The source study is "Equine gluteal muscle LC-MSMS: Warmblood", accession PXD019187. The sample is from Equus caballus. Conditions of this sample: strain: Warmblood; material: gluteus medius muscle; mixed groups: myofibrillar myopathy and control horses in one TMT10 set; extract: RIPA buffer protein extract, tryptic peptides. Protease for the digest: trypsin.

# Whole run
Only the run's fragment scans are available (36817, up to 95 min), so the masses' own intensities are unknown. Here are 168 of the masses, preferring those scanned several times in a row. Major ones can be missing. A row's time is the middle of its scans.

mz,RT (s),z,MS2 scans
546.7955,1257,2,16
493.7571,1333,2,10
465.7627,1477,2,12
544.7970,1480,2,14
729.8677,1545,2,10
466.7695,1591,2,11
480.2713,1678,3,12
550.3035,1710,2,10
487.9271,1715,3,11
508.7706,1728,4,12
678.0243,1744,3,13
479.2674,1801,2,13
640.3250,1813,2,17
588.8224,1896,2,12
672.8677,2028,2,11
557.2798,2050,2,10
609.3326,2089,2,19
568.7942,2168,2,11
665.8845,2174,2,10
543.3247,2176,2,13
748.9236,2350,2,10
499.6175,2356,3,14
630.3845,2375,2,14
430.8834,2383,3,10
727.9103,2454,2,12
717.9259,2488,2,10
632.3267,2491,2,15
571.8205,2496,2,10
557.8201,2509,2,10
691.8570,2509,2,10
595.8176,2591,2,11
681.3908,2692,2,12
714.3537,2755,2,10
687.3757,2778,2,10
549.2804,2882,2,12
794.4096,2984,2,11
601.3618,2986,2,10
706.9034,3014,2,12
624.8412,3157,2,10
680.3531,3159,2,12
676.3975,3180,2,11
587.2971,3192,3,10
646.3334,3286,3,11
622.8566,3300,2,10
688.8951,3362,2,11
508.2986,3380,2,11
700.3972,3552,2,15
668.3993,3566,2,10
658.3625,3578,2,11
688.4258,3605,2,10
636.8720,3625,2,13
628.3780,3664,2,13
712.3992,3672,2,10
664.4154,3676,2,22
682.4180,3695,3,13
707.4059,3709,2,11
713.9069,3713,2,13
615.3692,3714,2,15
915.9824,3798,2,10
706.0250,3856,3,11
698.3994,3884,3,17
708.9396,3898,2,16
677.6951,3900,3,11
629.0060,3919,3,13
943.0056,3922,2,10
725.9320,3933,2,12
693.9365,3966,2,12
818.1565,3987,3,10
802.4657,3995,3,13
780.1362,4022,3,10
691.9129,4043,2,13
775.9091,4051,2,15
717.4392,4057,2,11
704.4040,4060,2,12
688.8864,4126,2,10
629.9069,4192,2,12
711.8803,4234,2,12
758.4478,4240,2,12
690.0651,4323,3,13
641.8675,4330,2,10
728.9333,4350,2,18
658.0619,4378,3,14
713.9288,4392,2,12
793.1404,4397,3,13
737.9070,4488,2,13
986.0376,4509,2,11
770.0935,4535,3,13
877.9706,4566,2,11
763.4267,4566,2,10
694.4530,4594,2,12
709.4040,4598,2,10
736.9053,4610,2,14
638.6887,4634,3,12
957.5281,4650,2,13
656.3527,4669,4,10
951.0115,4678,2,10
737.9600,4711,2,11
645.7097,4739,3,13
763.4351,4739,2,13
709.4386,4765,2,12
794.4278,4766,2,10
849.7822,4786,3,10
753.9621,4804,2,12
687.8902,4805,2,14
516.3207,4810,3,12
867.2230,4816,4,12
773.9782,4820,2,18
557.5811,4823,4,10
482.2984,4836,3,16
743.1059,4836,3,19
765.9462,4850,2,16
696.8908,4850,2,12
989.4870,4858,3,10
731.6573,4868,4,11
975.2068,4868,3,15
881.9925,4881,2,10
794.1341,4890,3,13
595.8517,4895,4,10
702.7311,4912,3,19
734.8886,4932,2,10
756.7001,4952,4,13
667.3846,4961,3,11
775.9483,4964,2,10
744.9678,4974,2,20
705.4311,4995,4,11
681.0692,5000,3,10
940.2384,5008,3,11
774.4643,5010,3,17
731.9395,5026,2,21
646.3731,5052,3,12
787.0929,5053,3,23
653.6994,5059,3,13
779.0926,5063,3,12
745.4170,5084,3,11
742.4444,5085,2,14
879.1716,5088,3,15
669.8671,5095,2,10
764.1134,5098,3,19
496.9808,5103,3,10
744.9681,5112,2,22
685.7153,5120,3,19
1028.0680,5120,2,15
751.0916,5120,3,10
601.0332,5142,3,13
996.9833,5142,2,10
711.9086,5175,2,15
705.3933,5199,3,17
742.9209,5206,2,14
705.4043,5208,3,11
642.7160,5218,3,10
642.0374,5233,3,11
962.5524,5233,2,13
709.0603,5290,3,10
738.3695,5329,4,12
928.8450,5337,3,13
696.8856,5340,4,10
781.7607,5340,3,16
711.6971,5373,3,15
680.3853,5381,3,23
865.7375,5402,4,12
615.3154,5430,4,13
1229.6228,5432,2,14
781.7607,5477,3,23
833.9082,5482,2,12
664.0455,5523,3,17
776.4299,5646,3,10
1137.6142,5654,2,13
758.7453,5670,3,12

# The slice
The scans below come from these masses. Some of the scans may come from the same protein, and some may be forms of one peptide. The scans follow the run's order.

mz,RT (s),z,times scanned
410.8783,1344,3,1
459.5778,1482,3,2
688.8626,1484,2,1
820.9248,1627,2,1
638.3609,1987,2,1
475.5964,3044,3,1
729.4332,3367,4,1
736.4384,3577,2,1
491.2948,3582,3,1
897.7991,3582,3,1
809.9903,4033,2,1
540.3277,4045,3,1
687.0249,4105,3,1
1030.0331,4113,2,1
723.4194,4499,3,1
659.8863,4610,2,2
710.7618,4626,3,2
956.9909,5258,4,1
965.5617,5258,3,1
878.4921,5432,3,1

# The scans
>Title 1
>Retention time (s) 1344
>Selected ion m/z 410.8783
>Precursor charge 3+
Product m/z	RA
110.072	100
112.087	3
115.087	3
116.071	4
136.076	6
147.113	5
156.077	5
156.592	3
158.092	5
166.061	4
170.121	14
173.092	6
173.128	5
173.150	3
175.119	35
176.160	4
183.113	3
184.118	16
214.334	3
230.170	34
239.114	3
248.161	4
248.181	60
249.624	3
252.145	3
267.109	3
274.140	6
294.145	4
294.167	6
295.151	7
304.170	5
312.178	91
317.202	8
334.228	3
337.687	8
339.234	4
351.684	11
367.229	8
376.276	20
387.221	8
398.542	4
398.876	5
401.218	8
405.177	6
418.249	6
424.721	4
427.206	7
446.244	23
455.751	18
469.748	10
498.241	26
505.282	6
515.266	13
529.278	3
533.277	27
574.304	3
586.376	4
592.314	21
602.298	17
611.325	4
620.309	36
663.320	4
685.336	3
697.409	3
Ion assignments:
110.072  immonium H
312.178  y2
620.309  b4
175.119  y1
230.170  cleaved tag
533.277  b3
498.241  y4
446.244  b2
592.314  a4
602.298  b4-H2O
515.266  b3-H2O
317.202  b1
427.206  y3
295.151  y2-NH3
505.282  a3
294.167  y2-H2O
418.249  a2
158.092  y1-NH3
611.325  y5
249.624  y4++
112.087  immonium R-NH3
156.592  y2++
Proposed peptide: (tmt)-SESSIADHR (99%)
Source protein: Muscular LMNA interacting protein (MLIP, F7DV91)

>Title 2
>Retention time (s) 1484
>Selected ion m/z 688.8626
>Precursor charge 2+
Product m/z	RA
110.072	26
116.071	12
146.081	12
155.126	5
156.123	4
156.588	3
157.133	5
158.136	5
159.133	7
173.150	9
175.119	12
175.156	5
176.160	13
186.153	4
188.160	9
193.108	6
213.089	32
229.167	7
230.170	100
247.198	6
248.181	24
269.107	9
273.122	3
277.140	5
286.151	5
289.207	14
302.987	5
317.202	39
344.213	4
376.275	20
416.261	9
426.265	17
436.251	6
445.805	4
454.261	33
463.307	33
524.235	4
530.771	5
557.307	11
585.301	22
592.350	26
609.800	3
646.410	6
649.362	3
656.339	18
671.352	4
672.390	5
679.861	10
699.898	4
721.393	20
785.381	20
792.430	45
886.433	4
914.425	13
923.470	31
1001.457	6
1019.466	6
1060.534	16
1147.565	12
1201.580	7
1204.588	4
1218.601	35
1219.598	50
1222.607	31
Ion assignments:
230.170  cleaved tag
792.430  y5
317.202  b1
454.261  b2
463.307  y2
923.470  y6
110.072  immonium H
592.350  y3
585.301  b3
721.393  y4
376.275  y1
785.381  b5
656.339  b4
426.265  a2
1060.534  y7
289.207  a1
914.425  b6
557.307  a3
679.861  p-H2O++
269.107  internal HM
436.251  b2-H2O
1001.457  b7
530.771  y7++
886.433  a6
Proposed peptide: (tmt)-SHMAEESK(tmt) (99%)
Source protein: Thyroid hormone receptor interactor 10 (TRIP10, A0A3Q2HU88)

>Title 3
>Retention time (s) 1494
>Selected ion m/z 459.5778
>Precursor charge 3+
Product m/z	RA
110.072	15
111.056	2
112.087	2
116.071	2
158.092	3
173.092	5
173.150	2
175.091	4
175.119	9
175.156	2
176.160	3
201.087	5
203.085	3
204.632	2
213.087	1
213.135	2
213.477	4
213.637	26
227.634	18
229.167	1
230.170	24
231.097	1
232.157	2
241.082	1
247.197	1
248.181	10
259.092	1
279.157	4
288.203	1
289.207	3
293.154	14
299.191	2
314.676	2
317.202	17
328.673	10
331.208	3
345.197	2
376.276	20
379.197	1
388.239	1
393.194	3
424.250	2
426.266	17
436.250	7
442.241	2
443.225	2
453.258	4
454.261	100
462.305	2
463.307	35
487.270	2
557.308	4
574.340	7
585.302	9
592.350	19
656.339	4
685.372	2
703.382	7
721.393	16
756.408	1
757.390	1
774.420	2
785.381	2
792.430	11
Same neutral mass as scan 2, in a different charge state and at about the same time. The peaks in common include scan 2's b3, b4, b5, y1, y2, y3, y4 and y5.
Ion assignments:
454.261  b2
463.307  y2
230.170  cleaved tag
376.276  y1
592.350  y3
227.634  b2++
426.266  a2
317.202  b1
721.393  y4
110.072  immonium H
293.154  b3++
792.430  y5
328.673  b4++
585.302  b3
574.340  y3-H2O
436.250  b2-H2O
703.382  y4-H2O
201.087  internal AE
173.092  internal AE-CO
656.339  b4
175.091  internal MA-CO
557.308  a3
393.194  b5++
289.207  a1
203.085  internal MA
785.381  b5
232.157  y2++
774.420  y5-H2O
259.092  internal EE
241.082  internal EE-H2O
757.390  a5
231.097  internal EE-CO
Proposed peptide: (tmt)-SHMAEESK(tmt) (99%)
Source protein: Thyroid hormone receptor interactor 10 (TRIP10, A0A3Q2HU88)

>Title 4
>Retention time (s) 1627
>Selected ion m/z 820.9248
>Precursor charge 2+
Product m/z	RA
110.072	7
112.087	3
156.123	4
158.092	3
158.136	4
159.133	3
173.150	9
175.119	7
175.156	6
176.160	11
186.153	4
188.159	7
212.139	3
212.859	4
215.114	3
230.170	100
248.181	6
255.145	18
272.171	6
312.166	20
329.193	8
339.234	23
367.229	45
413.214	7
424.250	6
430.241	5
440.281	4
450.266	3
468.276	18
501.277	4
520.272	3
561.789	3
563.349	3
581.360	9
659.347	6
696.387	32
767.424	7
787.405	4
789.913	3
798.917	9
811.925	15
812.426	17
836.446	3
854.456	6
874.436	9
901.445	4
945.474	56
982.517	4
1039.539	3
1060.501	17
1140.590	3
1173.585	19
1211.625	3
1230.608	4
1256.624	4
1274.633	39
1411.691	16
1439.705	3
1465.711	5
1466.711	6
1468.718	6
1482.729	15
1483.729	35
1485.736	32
Ion assignments:
230.170  cleaved tag
945.474  y10
367.229  b1
1274.633  y13
696.387  b4
339.234  a1
312.166  y3-NH3
1173.585  y12
255.145  y2-NH3
468.276  b2
812.426  p-H2O++ 13C
1060.501  y11
811.925  p-H2O++
874.436  y9
581.360  b3
329.193  y3
175.119  y1
110.072  immonium H
413.214  y4-NH3
767.424  b5
854.456  b6
272.171  y2
659.347  y7
430.241  y4
440.281  a2
1256.624  y13-H2O
982.517  b7
787.405  y8
501.277  y5
1211.625  b10
112.087  immonium R-NH3
450.266  b2-H2O
1039.539  b8
561.789  b9-H2O++
520.272  b8++
836.446  b6-H2O
158.092  y1-NH3
1140.590  b9
563.349  b3-H2O
Proposed peptide: (tmt)-HTLDASQGTATGPR (99%)
Source protein: Dihydrolipoamide acetyltransferase component of pyruvate dehydrogenase complex (PDHX, A0A3Q2H4F7)

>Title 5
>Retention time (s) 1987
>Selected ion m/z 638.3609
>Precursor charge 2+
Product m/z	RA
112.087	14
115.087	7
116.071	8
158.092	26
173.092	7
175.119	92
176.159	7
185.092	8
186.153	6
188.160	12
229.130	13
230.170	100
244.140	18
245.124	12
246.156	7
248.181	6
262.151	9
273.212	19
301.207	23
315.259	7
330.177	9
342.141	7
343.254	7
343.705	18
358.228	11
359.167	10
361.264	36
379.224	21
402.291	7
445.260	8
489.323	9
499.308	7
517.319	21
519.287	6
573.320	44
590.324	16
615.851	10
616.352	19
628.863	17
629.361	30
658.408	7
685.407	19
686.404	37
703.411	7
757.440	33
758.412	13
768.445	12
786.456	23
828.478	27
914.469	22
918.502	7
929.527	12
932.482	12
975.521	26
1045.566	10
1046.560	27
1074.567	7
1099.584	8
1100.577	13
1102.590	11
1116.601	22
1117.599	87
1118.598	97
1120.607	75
Ion assignments:
230.170  cleaved tag
175.119  y1
573.320  b4
686.404  b5
757.440  b6
629.361  p-H2O++
828.478  b7
158.092  y1-NH3
975.521  y10
301.207  b1
273.212  a1
590.324  y6
112.087  immonium R-NH3
229.130  y2-NH3
929.527  b8
358.228  b2
330.177  y3-NH3
445.260  b3
658.408  a5
703.411  y7
918.502  y9
246.156  y2
519.287  y5
Proposed peptide: (tmt)-AGSQLAATTAR (99%)
Source protein: FUN14 domain-containing protein 2 (FUNDC2, F6RA93)

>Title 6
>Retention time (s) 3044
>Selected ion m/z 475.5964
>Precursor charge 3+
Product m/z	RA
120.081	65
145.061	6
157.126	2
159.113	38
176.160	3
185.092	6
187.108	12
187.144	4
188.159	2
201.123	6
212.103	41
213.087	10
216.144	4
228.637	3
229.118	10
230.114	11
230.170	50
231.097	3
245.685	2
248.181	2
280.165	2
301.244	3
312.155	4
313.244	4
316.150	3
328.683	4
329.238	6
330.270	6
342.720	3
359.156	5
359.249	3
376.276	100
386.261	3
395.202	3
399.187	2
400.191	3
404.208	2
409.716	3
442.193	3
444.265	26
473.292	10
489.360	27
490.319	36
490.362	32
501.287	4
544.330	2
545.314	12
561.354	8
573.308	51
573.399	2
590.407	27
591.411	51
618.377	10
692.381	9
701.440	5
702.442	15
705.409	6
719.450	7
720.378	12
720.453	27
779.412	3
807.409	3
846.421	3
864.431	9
Ion assignments:
376.276  y1
120.081  immonium F
573.308  b3
230.170  cleaved tag
490.319  y2
444.265  b2
720.378  b4
545.314  a3
618.377  y4
473.292  y2-NH3
692.381  a4
864.431  b6
561.354  y3
329.238  b1
145.061  internal SG
705.409  y5
301.244  a1
359.249  y1-NH3
807.409  b5
779.412  a5
846.421  b6-H2O
544.330  y3-NH3
Proposed peptide: (tmt)-VDEFSGANK(tmt) (99%)
Source protein: Thioredoxin (TXN, O97508)

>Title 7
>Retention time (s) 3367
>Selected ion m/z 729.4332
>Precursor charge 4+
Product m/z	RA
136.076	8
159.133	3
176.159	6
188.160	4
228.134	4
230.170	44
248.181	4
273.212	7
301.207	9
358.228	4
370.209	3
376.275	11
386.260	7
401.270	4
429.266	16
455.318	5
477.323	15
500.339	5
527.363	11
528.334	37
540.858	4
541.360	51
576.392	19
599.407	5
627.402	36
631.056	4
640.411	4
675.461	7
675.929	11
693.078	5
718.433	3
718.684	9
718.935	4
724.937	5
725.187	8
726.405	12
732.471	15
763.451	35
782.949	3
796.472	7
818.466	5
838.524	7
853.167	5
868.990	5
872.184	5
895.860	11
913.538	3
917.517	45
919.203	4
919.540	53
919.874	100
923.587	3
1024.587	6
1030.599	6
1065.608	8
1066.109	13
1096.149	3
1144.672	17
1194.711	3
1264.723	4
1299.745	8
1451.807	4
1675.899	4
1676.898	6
Ion assignments:
541.360  b7++
917.517  y15++
230.170  cleaved tag
528.334  b4
627.402  b5
763.451  y17+++
576.392  y3
1144.672  y17++
429.266  b3
732.471  b11++
477.323  y2
726.405  y11++
675.929  b10++
376.275  y1
301.207  b1
725.187  p-NH3++++
136.076  immonium Y
675.461  y4
838.524  y5
273.212  a1
796.472  y18+++
1024.587  y7
1030.599  b17-NH3++
872.184  y21+++
818.466  y13++
500.339  a4
853.167  y20+++
455.318  internal PK(tmt)
693.078  b17+++
868.990  y14++
724.937  p-H2O++++
599.407  a5
640.411  b9++
631.056  b15+++
228.134  internal GAV
401.270  a3
358.228  b2
1451.807  y11
782.949  y12++
1096.149  y16++
Proposed peptide: (tmt)-AGAVVPK(tmt)PTALPSSRGEYVVTK(tmt) (99%)
Source protein: NADH dehydrogenase [ubiquinone] iron-sulfur protein 7, mitochondrial (NDUFS7, F7D489)

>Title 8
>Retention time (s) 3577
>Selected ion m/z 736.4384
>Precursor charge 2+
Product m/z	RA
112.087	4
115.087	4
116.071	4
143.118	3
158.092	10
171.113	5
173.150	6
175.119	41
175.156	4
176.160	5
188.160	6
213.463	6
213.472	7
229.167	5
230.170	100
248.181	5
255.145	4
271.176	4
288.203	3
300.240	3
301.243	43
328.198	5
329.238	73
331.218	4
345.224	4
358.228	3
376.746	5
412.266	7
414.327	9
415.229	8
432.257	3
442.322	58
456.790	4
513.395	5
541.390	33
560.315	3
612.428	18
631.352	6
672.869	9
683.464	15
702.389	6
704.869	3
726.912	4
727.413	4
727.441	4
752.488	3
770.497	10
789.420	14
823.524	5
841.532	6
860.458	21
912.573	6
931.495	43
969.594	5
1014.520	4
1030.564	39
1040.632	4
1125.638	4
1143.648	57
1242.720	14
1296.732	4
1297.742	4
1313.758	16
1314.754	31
Ion assignments:
230.170  cleaved tag
329.238  b1
442.322  b2
1143.648  y13
931.495  y11
301.243  a1
175.119  y1
1030.564  y12
541.390  b3
860.458  y10
612.428  b4
683.464  b5
789.420  y9
770.497  b6
158.092  y1-NH3
414.327  a2
415.229  y4-NH3
702.389  y8
631.352  y7
912.573  b8
841.532  b7
823.524  b7-H2O
513.395  a3
328.198  y3-NH3
969.594  b9
171.113  internal VA
1040.632  b10
345.224  y3
271.176  y2-NH3
727.441  p-H2O++
1125.638  y13-H2O
112.087  immonium R-NH3
432.257  y4
560.315  y6
752.488  b6-H2O
143.118  internal VA-CO
288.203  y2
Proposed peptide: (tmt)-VLVAASAAGASGLR (99%)
Source protein: Family with sequence similarity 185 member A (FAM185A, A0A9L0TC60)

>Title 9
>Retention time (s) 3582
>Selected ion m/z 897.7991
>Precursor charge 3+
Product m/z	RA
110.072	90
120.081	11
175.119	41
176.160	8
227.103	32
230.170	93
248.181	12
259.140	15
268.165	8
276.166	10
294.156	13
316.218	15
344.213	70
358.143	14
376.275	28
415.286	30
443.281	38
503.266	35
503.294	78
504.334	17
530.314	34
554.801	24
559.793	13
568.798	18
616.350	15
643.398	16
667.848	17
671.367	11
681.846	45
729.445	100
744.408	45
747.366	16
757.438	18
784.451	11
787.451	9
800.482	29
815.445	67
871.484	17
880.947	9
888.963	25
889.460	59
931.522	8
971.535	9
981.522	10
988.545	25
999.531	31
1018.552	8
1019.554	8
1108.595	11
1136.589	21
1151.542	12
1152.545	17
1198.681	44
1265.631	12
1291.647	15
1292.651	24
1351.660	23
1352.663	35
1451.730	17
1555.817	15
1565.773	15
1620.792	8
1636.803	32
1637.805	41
Ion assignments:
729.445  y4
230.170  cleaved tag
110.072  immonium H
815.445  b6
681.846  b11++
744.408  b5
1198.681  y9
503.266  b3
227.103  internal PE
999.531  b8
800.482  y5
376.275  y1
988.545  y7
1136.589  b9
568.798  b9++
504.334  y2
747.366  b12++
616.350  b4
1555.817  y12
358.143  internal PEM
559.793  b9-H2O++
1108.595  a9
981.522  b8-H2O
971.535  a8
880.947  b15++
787.451  a6
931.522  y6
268.165  internal PLG
Proposed peptide: (tmt)-GTDLQAPSHPEMPLGMAPQQK(tmt) (99%)
Source protein: Muscular LMNA interacting protein (MLIP, F7DV91)
Looks chimeric with: (tmt)-NVSLNNFSADQVTR [z=2] - y1 175.119, y2 276.166, b2 443.281, y4 503.294, b3 530.314, b4 643.398, b5 757.438, b6 871.484, b7 1018.552, y10 1151.542, b10 1291.647, y12 1351.660

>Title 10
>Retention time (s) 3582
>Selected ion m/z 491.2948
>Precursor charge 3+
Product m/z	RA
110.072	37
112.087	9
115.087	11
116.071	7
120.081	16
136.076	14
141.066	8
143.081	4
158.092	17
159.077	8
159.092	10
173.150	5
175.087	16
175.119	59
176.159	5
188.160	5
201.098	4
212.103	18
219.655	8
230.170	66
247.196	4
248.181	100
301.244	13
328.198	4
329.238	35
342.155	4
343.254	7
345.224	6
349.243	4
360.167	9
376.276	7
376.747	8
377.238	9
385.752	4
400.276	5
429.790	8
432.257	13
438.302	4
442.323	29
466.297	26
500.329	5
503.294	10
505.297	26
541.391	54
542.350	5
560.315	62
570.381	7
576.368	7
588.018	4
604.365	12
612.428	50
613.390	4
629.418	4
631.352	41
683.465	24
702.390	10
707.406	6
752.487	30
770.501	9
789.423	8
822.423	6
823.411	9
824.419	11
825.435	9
The same neutral mass as scan 8, in a different charge state and at about the same time. Recurring here: that scan's b6, y1, y3, y4, y6, y7, y8 and y9.
Ion assignments:
230.170  cleaved tag
560.315  y6
175.119  y1
541.391  b3
612.428  b4
631.352  y7
329.238  b1
752.487  b6-H2O
442.323  b2
683.465  b5
158.092  y1-NH3
432.257  y4
301.244  a1
115.087  internal AA-CO
702.390  y8
503.294  y5
770.501  b6
112.087  immonium R-NH3
789.423  y9
159.077  internal AS
141.066  internal AS-H2O
345.224  y3
143.081  internal AA
328.198  y3-NH3
Proposed peptide: (tmt)-VLVAASAAGASGLR (99%)
Source protein: Family with sequence similarity 185 member A (FAM185A, A0A9L0TC60)

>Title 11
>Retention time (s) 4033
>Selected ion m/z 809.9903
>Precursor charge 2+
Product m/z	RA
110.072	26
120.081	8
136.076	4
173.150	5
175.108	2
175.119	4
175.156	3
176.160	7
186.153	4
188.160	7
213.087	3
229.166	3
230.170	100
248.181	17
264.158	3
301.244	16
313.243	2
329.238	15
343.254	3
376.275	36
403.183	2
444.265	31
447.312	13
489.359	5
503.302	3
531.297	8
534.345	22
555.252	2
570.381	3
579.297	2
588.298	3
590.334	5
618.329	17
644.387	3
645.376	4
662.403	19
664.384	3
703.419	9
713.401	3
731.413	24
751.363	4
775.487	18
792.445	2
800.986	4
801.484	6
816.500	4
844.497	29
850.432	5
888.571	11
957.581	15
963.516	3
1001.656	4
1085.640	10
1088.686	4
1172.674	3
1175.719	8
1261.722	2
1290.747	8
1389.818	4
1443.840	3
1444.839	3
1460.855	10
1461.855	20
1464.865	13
Ion assignments:
230.170  cleaved tag
376.275  y1
444.265  b2
844.497  b6
731.413  b5
534.345  y3
662.403  y4
775.487  y5
618.329  b4
301.244  a1
957.581  b7
329.238  b1
447.312  y2
888.571  y6
1085.640  b8
703.419  a5
1175.719  y9
1290.747  y10
531.297  b3
801.484  p-NH3++
590.334  a4
800.986  p-H2O++
645.376  y4-NH3
1088.686  y8
1001.656  y7
816.500  a6
1172.674  b9
644.387  y4-H2O
503.302  a3
713.401  b5-H2O
403.183  internal DSSL
Proposed peptide: (tmt)-VDSSLLLQSAK(tmt) (99%)
Source protein: Gamma-sarcoglycan (SGCG, F6WMD3)

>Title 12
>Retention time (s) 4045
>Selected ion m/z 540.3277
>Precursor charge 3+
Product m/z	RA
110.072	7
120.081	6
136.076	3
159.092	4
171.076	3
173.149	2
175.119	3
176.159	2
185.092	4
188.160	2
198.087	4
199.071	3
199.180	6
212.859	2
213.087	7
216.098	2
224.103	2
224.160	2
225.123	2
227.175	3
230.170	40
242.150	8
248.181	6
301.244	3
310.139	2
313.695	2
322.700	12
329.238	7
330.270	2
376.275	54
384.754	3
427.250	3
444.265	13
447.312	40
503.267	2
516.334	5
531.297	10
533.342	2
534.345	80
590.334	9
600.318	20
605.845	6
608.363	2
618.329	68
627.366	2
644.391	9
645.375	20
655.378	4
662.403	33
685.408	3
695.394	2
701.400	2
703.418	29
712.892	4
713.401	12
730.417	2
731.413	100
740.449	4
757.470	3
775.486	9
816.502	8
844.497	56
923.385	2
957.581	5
The same neutral mass as scan 11, in a different charge state and at about the same time. Shared peaks include scan 11's b5, b6, b7, y1, y2, y3, y4 and y5.
Ion assignments:
731.413  b5
534.345  y3
618.329  b4
844.497  b6
376.275  y1
447.312  y2
230.170  cleaved tag
662.403  y4
703.418  a5
645.375  y4-NH3
600.318  b4-H2O
444.265  b2
713.401  b5-H2O
322.700  y4-H2O++
531.297  b3
644.391  y4-H2O
775.486  y5
590.334  a4
816.502  a6
242.150  internal LQ
329.238  b1
199.180  internal LL-CO
516.334  y3-H2O
957.581  b7
198.087  internal QS-H2O
757.470  y5-H2O
301.244  a1
227.175  internal LL
216.098  internal QS
224.160  y2++
Proposed peptide: (tmt)-VDSSLLLQSAK(tmt) (99%)
Source protein: Gamma-sarcoglycan (SGCG, F6WMD3)

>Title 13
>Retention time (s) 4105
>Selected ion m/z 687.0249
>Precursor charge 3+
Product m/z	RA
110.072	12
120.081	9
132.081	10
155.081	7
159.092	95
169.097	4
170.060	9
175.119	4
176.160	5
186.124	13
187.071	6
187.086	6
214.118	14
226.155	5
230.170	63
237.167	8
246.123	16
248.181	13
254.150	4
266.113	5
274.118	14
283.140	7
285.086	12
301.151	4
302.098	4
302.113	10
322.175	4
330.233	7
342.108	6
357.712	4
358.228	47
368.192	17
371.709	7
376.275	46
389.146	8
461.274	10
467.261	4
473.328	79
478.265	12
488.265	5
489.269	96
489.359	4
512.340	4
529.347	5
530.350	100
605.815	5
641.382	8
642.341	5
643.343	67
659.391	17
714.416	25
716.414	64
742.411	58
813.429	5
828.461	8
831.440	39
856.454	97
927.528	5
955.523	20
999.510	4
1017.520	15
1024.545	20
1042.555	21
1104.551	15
Ion assignments:
530.350  y3
856.454  b6
489.269  b2
159.092  immonium W
473.328  y2
643.343  b4
716.414  y5
230.170  cleaved tag
742.411  b5
358.228  b1
376.275  y1
831.440  y6
714.416  a5
1042.555  b8
1024.545  b8-H2O
955.523  b7
659.391  y4
368.192  internal PGVN
246.123  internal SW-CO
1017.520  y7
1104.551  y8
274.118  internal SW
214.118  internal VN
186.124  internal VN-CO
461.274  a2
302.113  internal WD
641.382  y4-H2O
828.461  a6
237.167  y2++
389.146  internal SWD
283.140  internal NVS-H2O
330.233  a1
155.081  internal PG
187.071  internal GE
927.528  a7
813.429  y6-H2O
999.510  y7-H2O
467.261  internal PGVNV
301.151  internal NVS
254.150  internal PGV
512.340  y3-H2O
302.098  internal DGE
Proposed peptide: (tmt)-QMPGVNVSWDGEGPK(tmt) (99%)
Source protein: Dihydrolipoamide acetyltransferase component of pyruvate dehydrogenase complex (PDHX, A0A3Q2H4F7)

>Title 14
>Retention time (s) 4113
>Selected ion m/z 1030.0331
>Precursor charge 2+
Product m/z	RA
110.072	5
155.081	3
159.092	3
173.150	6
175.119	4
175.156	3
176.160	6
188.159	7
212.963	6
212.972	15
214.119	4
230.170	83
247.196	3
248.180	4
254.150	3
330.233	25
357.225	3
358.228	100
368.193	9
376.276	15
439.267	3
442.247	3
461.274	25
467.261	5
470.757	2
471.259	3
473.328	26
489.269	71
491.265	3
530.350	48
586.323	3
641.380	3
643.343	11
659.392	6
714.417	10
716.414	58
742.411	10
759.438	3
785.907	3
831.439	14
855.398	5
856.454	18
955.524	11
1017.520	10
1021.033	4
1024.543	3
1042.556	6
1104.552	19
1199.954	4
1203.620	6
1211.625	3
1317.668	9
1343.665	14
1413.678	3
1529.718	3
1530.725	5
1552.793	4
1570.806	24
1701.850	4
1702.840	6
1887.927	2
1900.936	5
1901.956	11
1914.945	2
The same neutral mass as scan 13, in a different charge state and at about the same time. Shared peaks include scan 13's y1, y2, y3, y4, y5, y6, y7 and y8.
Ion assignments:
358.228  b1
230.170  cleaved tag
489.269  b2
716.414  y5
530.350  y3
473.328  y2
330.233  a1
461.274  a2
1570.806  y13
1104.552  y8
856.454  b6
376.276  y1
831.439  y6
1343.665  b10
643.343  b4
955.524  b7
742.411  b5
714.417  a5
1017.520  y7
1317.668  y10
368.193  internal PGVN
659.392  y4
1702.840  y14 13C
1203.620  y9
1042.556  b8
1530.725  b12 13C
467.261  internal PGVNV
1021.033  p-H2O++
1701.850  y14
214.119  internal VN
1552.793  y13-H2O
471.259  b2-H2O
155.081  internal PG
1529.718  b12
159.092  immonium W
254.150  internal PGV
785.907  y13++
641.380  y4-H2O
1024.543  b8-H2O
586.323  b3
Proposed peptide: (tmt)-QMPGVNVSWDGEGPK(tmt) (99%)
Source protein: Dihydrolipoamide acetyltransferase component of pyruvate dehydrogenase complex (PDHX, A0A3Q2H4F7)

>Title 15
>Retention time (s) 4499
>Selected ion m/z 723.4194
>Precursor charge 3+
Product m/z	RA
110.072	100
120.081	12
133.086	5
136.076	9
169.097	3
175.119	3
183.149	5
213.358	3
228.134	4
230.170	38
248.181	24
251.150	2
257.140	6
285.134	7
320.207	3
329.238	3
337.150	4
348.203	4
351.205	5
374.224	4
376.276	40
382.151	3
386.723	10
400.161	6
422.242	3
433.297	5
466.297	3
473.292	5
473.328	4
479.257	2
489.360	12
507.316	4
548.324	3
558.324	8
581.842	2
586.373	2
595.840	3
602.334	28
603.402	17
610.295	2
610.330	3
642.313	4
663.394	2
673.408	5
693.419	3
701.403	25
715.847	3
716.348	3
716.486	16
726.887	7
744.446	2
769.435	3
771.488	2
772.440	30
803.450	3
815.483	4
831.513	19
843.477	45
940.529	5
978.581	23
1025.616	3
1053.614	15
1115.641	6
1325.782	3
Ion assignments:
110.072  immonium H
843.477  b7
376.276  y1
230.170  cleaved tag
772.440  b6
602.334  b4
701.403  b5
978.581  y6
831.513  y5
603.402  y3
716.486  y4
1053.614  b9
489.360  y2
120.081  immonium F
558.324  y7++
285.134  internal HF
726.887  b12++
257.140  internal HF-CO
1115.641  y7
400.161  internal HFD
473.292  b3
673.408  a5
940.529  b8
815.483  a7
348.203  internal PLH
374.224  b2
228.134  internal LN
595.840  b10++
1325.782  y9
1025.616  a9
169.097  internal AP
586.373  y3-NH3
744.446  a6
251.150  internal LH
663.394  y9++
610.295  internal PLHFD
Proposed peptide: (tmt)-GSVEVAAPLHFDLNIK(tmt) (99%)
Source protein: Family with sequence similarity 185 member A (FAM185A, A0A9L0TC60)

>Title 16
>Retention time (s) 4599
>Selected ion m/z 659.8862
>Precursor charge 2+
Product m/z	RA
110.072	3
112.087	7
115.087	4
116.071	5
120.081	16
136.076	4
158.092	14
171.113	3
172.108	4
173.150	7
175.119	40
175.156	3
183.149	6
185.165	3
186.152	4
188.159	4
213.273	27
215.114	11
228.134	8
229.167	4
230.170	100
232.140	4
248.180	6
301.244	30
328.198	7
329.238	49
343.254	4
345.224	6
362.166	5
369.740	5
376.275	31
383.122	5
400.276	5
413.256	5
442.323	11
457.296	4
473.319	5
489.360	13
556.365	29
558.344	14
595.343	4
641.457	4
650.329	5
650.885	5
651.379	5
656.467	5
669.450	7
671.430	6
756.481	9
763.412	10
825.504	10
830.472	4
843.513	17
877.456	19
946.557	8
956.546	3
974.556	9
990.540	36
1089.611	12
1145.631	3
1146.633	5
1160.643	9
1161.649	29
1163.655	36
Ion assignments:
230.170  cleaved tag
329.238  b1
175.119  y1
990.540  y9
301.244  a1
556.365  b3
877.456  y8
843.513  b6
158.092  y1-NH3
442.323  b2
215.114  y2-NH3
825.504  b6-H2O
763.412  y7
756.481  b5
974.556  b7
228.134  internal IN
946.557  a7
328.198  y3-NH3
112.087  immonium R-NH3
669.450  b4
345.224  y3
651.379  p-NH3++
650.329  y6
650.885  p-H2O++
232.140  y2
641.457  a4
171.113  internal LG
956.546  b7-H2O
Proposed peptide: (tmt)-VINISSMLGR (99%)
Source protein: D-beta-hydroxybutyrate dehydrogenase, mitochondrial (BDH1, A0A9L0RNB2)

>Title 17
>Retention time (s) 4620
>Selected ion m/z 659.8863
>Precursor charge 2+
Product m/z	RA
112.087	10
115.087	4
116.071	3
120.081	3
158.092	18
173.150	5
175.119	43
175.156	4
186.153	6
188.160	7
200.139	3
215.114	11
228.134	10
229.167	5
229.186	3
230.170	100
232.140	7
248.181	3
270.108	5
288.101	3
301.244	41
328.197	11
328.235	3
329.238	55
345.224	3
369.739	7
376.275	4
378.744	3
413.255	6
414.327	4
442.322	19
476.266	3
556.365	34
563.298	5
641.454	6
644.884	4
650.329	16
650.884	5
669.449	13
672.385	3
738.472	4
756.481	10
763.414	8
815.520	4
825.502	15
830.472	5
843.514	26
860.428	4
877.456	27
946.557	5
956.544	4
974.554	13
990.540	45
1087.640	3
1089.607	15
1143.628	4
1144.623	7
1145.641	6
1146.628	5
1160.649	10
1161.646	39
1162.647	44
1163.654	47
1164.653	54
Same precursor as scan 16 and at about the same time. Shared peaks include scan 16's b7, y1, y2, y3, y6, y7, y8 and y9.
Ion assignments:
230.170  cleaved tag
329.238  b1
990.540  y9
175.119  y1
301.244  a1
556.365  b3
877.456  y8
843.514  b6
442.322  b2
158.092  y1-NH3
650.329  y6
825.502  b6-H2O
669.449  b4
974.554  b7
328.197  y3-NH3
215.114  y2-NH3
756.481  b5
112.087  immonium R-NH3
228.134  internal IN
763.414  y7
232.140  y2
641.454  a4
650.884  p-H2O++
946.557  a7
563.298  y5
956.544  b7-H2O
860.428  y8-NH3
738.472  b5-H2O
414.327  a2
815.520  a6
476.266  y4
200.139  internal IN-CO
1087.640  b8
345.224  y3
Proposed peptide: (tmt)-VINISSMLGR (99%)
Source protein: D-beta-hydroxybutyrate dehydrogenase, mitochondrial (BDH1, A0A9L0RNB2)

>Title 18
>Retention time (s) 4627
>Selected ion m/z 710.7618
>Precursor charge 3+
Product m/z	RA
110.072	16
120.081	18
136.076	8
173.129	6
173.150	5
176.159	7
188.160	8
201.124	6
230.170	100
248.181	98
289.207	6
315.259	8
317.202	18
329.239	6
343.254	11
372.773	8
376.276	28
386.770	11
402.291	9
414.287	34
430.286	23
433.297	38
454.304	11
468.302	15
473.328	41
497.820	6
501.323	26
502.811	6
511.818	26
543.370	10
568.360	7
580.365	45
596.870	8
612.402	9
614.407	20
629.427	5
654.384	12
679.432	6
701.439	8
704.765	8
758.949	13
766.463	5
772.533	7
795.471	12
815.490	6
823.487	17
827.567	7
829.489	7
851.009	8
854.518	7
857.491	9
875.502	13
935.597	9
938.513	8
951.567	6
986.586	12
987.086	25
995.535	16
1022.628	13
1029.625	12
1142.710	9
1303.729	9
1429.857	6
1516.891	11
Ion assignments:
230.170  cleaved tag
473.328  y2
414.287  y5++
376.276  y1
501.323  b3
430.286  b2
614.407  b4
317.202  b1
875.502  b7
758.949  y12++
1029.625  y7
1516.891  y12
857.491  b7-H2O
1303.729  b11
612.402  y3-NH3
1142.710  y8
402.291  a2
701.439  b5
851.009  y14++
704.765  p-H2O+++
827.567  y5
829.489  b14++
1429.857  y11
815.490  y13++
289.207  a1
629.427  y3
Proposed peptide: (tmt)-SLAISSSLLSDVVRPK(tmt) (99%)
Source protein: Muscular LMNA interacting protein (MLIP, F7DV91)

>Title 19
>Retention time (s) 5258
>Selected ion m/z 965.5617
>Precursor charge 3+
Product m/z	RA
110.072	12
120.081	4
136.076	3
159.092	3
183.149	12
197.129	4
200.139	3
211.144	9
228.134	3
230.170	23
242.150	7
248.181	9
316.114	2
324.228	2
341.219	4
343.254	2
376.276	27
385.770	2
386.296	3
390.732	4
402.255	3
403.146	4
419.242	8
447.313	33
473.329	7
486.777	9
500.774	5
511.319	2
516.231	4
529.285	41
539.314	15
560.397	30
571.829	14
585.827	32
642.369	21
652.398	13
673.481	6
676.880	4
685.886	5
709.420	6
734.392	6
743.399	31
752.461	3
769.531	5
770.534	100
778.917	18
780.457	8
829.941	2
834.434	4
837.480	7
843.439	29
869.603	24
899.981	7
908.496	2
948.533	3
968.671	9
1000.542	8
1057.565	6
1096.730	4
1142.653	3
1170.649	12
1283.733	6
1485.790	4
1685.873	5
Ion assignments:
770.534  y5
529.285  b9++
447.313  y2
585.827  b10++
743.399  b13++
560.397  y3
843.439  b15++
376.276  y1
869.603  y6
230.170  cleaved tag
642.369  b11++
778.917  b14++
539.314  b3
652.398  b4
1170.649  b10
110.072  immonium H
183.149  internal PI-CO
211.144  internal PI
968.671  y7
419.242  b7++
1000.542  b8
780.457  b6
899.981  b16++
242.150  internal LQ
837.480  b7
1283.733  b11
734.392  b13-H2O++
1057.565  b9
709.420  b5
673.481  y4
1685.873  b15
500.774  b8++
685.886  b12++
1096.730  y8
390.732  b6++
341.219  internal LQV
403.146  internal SDAE
197.129  internal VP
1485.790  b13
834.434  b15-H2O++
676.880  b12-H2O++
200.139  internal QV-CO
402.255  b2
228.134  internal QV
1142.653  a10
752.461  a6
136.076  immonium Y
316.114  internal DAE
324.228  internal PII
511.319  a3
385.770  y5++
Proposed peptide: (tmt)-ATHLGAGYGLLSDAELQVVPIIAK(tmt) (99%)
Source protein: Thyroid hormone receptor interactor 10 (TRIP10, A0A3Q2HU88)

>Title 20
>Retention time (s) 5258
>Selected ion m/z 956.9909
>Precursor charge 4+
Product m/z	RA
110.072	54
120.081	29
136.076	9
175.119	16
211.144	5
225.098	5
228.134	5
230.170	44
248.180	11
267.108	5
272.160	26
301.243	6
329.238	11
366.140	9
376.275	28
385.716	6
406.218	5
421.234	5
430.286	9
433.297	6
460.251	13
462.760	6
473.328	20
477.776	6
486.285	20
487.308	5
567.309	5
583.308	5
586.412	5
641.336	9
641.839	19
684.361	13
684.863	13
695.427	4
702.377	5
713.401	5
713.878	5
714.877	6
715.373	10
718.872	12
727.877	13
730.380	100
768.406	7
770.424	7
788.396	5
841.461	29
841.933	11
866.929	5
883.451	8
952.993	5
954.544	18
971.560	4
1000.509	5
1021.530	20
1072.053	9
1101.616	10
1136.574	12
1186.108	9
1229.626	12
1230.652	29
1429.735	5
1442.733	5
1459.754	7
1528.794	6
Ion assignments:
730.380  y12++
110.072  immonium H
230.170  cleaved tag
120.081  immonium F
1230.652  b10
841.461  b7
1021.530  y18++
486.285  y8++
954.544  b8
175.119  y1
684.863  b11++ 13C
460.251  y4
684.361  b11++
727.877  b12++
1136.574  y20++
718.872  b12-H2O++
1229.626  y22++
841.933  b14++
329.238  b1
1101.616  b9
430.286  b2
1186.108  y21++
1072.053  y19++
883.451  b15-H2O++
768.406  b13-H2O++
1459.754  y12
770.424  b6
301.243  a1
477.776  y8-NH3++
713.401  b5
421.234  y7-NH3++
211.144  internal PL
1442.733  y12-NH3
225.098  internal HS
583.308  internal PLVSAD
267.108  internal EH
487.308  b3
702.377  y6
866.929  y15++
971.560  y8
Proposed peptide: (tmt)-VTGPEGALFEHSVETPLVSADPFEDLRLESPTR (99%)
Source protein: Gamma-sarcoglycan (SGCG, F6WMD3)

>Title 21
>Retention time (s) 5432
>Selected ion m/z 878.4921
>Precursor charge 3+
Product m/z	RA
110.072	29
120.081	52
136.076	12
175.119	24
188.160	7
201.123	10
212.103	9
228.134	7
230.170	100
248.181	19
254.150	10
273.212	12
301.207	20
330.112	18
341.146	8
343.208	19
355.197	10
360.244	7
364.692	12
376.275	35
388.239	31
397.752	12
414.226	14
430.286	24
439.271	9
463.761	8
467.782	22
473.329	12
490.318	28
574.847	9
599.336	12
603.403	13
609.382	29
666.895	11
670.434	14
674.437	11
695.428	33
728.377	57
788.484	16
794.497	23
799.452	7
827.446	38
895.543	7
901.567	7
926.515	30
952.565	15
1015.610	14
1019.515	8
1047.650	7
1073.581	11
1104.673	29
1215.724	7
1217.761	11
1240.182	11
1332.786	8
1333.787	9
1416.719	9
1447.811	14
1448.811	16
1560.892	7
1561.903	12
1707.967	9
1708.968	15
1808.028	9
Ion assignments:
230.170  cleaved tag
728.377  b5
120.081  immonium F
827.446  b6
388.239  b2
926.515  b7
1104.673  y8
609.382  y9++
175.119  y1
301.207  b1
343.208  y3
1448.811  y11 13C
1708.968  y13 13C
1447.811  y11
1561.903  y12 13C
273.212  a1
136.076  immonium Y
599.336  b4
1073.581  b8
666.895  y10++
1217.761  y9
1416.719  b11
1333.787  y10 13C
212.103  internal PN
1707.967  y13
341.146  internal PNE
1332.786  y10
799.452  a6
360.244  a2
1560.892  y12
1047.650  y7
Proposed peptide: (tmt)-ASPNEVVFLDDIGAYLK(tmt)PAR (99%)
Source protein: Bifunctional epoxide hydrolase 2 (EPHX2, F7C407)

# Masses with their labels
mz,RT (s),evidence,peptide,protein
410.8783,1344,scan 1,(tmt)-SESSIADHR,MLIP
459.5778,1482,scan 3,(tmt)-SHMAEESK(tmt),TRIP10
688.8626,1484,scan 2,(tmt)-SHMAEESK(tmt),TRIP10
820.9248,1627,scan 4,(tmt)-HTLDASQGTATGPR,PDHX
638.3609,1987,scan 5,(tmt)-AGSQLAATTAR,FUNDC2
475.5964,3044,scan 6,(tmt)-VDEFSGANK(tmt),TXN
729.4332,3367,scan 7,(tmt)-AGAVVPK(tmt)PTALPSSRGEYVVTK(tmt),NDUFS7
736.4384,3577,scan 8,(tmt)-VLVAASAAGASGLR,FAM185A
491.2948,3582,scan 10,(tmt)-VLVAASAAGASGLR,FAM185A
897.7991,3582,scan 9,(tmt)-GTDLQAPSHPEMPLGMAPQQK(tmt),MLIP
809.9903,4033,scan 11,(tmt)-VDSSLLLQSAK(tmt),SGCG
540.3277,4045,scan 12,(tmt)-VDSSLLLQSAK(tmt),SGCG
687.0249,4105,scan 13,(tmt)-QMPGVNVSWDGEGPK(tmt),PDHX
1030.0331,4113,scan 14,(tmt)-QMPGVNVSWDGEGPK(tmt),PDHX
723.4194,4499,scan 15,(tmt)-GSVEVAAPLHFDLNIK(tmt),FAM185A
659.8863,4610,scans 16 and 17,(tmt)-VINISSMLGR,BDH1
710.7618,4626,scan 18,(tmt)-SLAISSSLLSDVVRPK(tmt),MLIP
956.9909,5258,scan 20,(tmt)-VTGPEGALFEHSVETPLVSADPFEDLRLESPTR,SGCG
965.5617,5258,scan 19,(tmt)-ATHLGAGYGLLSDAELQVVPIIAK(tmt),TRIP10
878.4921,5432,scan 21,(tmt)-ASPNEVVFLDDIGAYLK(tmt)PAR,EPHX2

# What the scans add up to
- Scans 1, 9 and 18: 3 peptides of Muscular LMNA interacting protein (MLIP, F7DV91). These scans cover residues 163-178, 181-201 and 685-693 of its 1030 residues.
- Scans 2, 3 and 19: 2 peptides of Thyroid hormone receptor interactor 10 (TRIP10, A0A3Q2HU88). These scans cover residues 180-187 and 224-247 of its 602 residues.
- Scans 4, 13 and 14: 2 peptides of Dihydrolipoamide acetyltransferase component of pyruvate dehydrogenase complex (PDHX, A0A3Q2H4F7). These scans cover residues 199-212 and 346-360 of its 505 residues.
- Scans 8, 10 and 15: 2 peptides of Family with sequence similarity 185 member A (FAM185A, A0A9L0TC60). These scans cover residues 76-89 and 110-125 of its 457 residues.
- Scans 11, 12 and 20: 2 peptides of Gamma-sarcoglycan (SGCG, F6WMD3). These scans cover residues 117-127 and 185-217 of its 309 residues.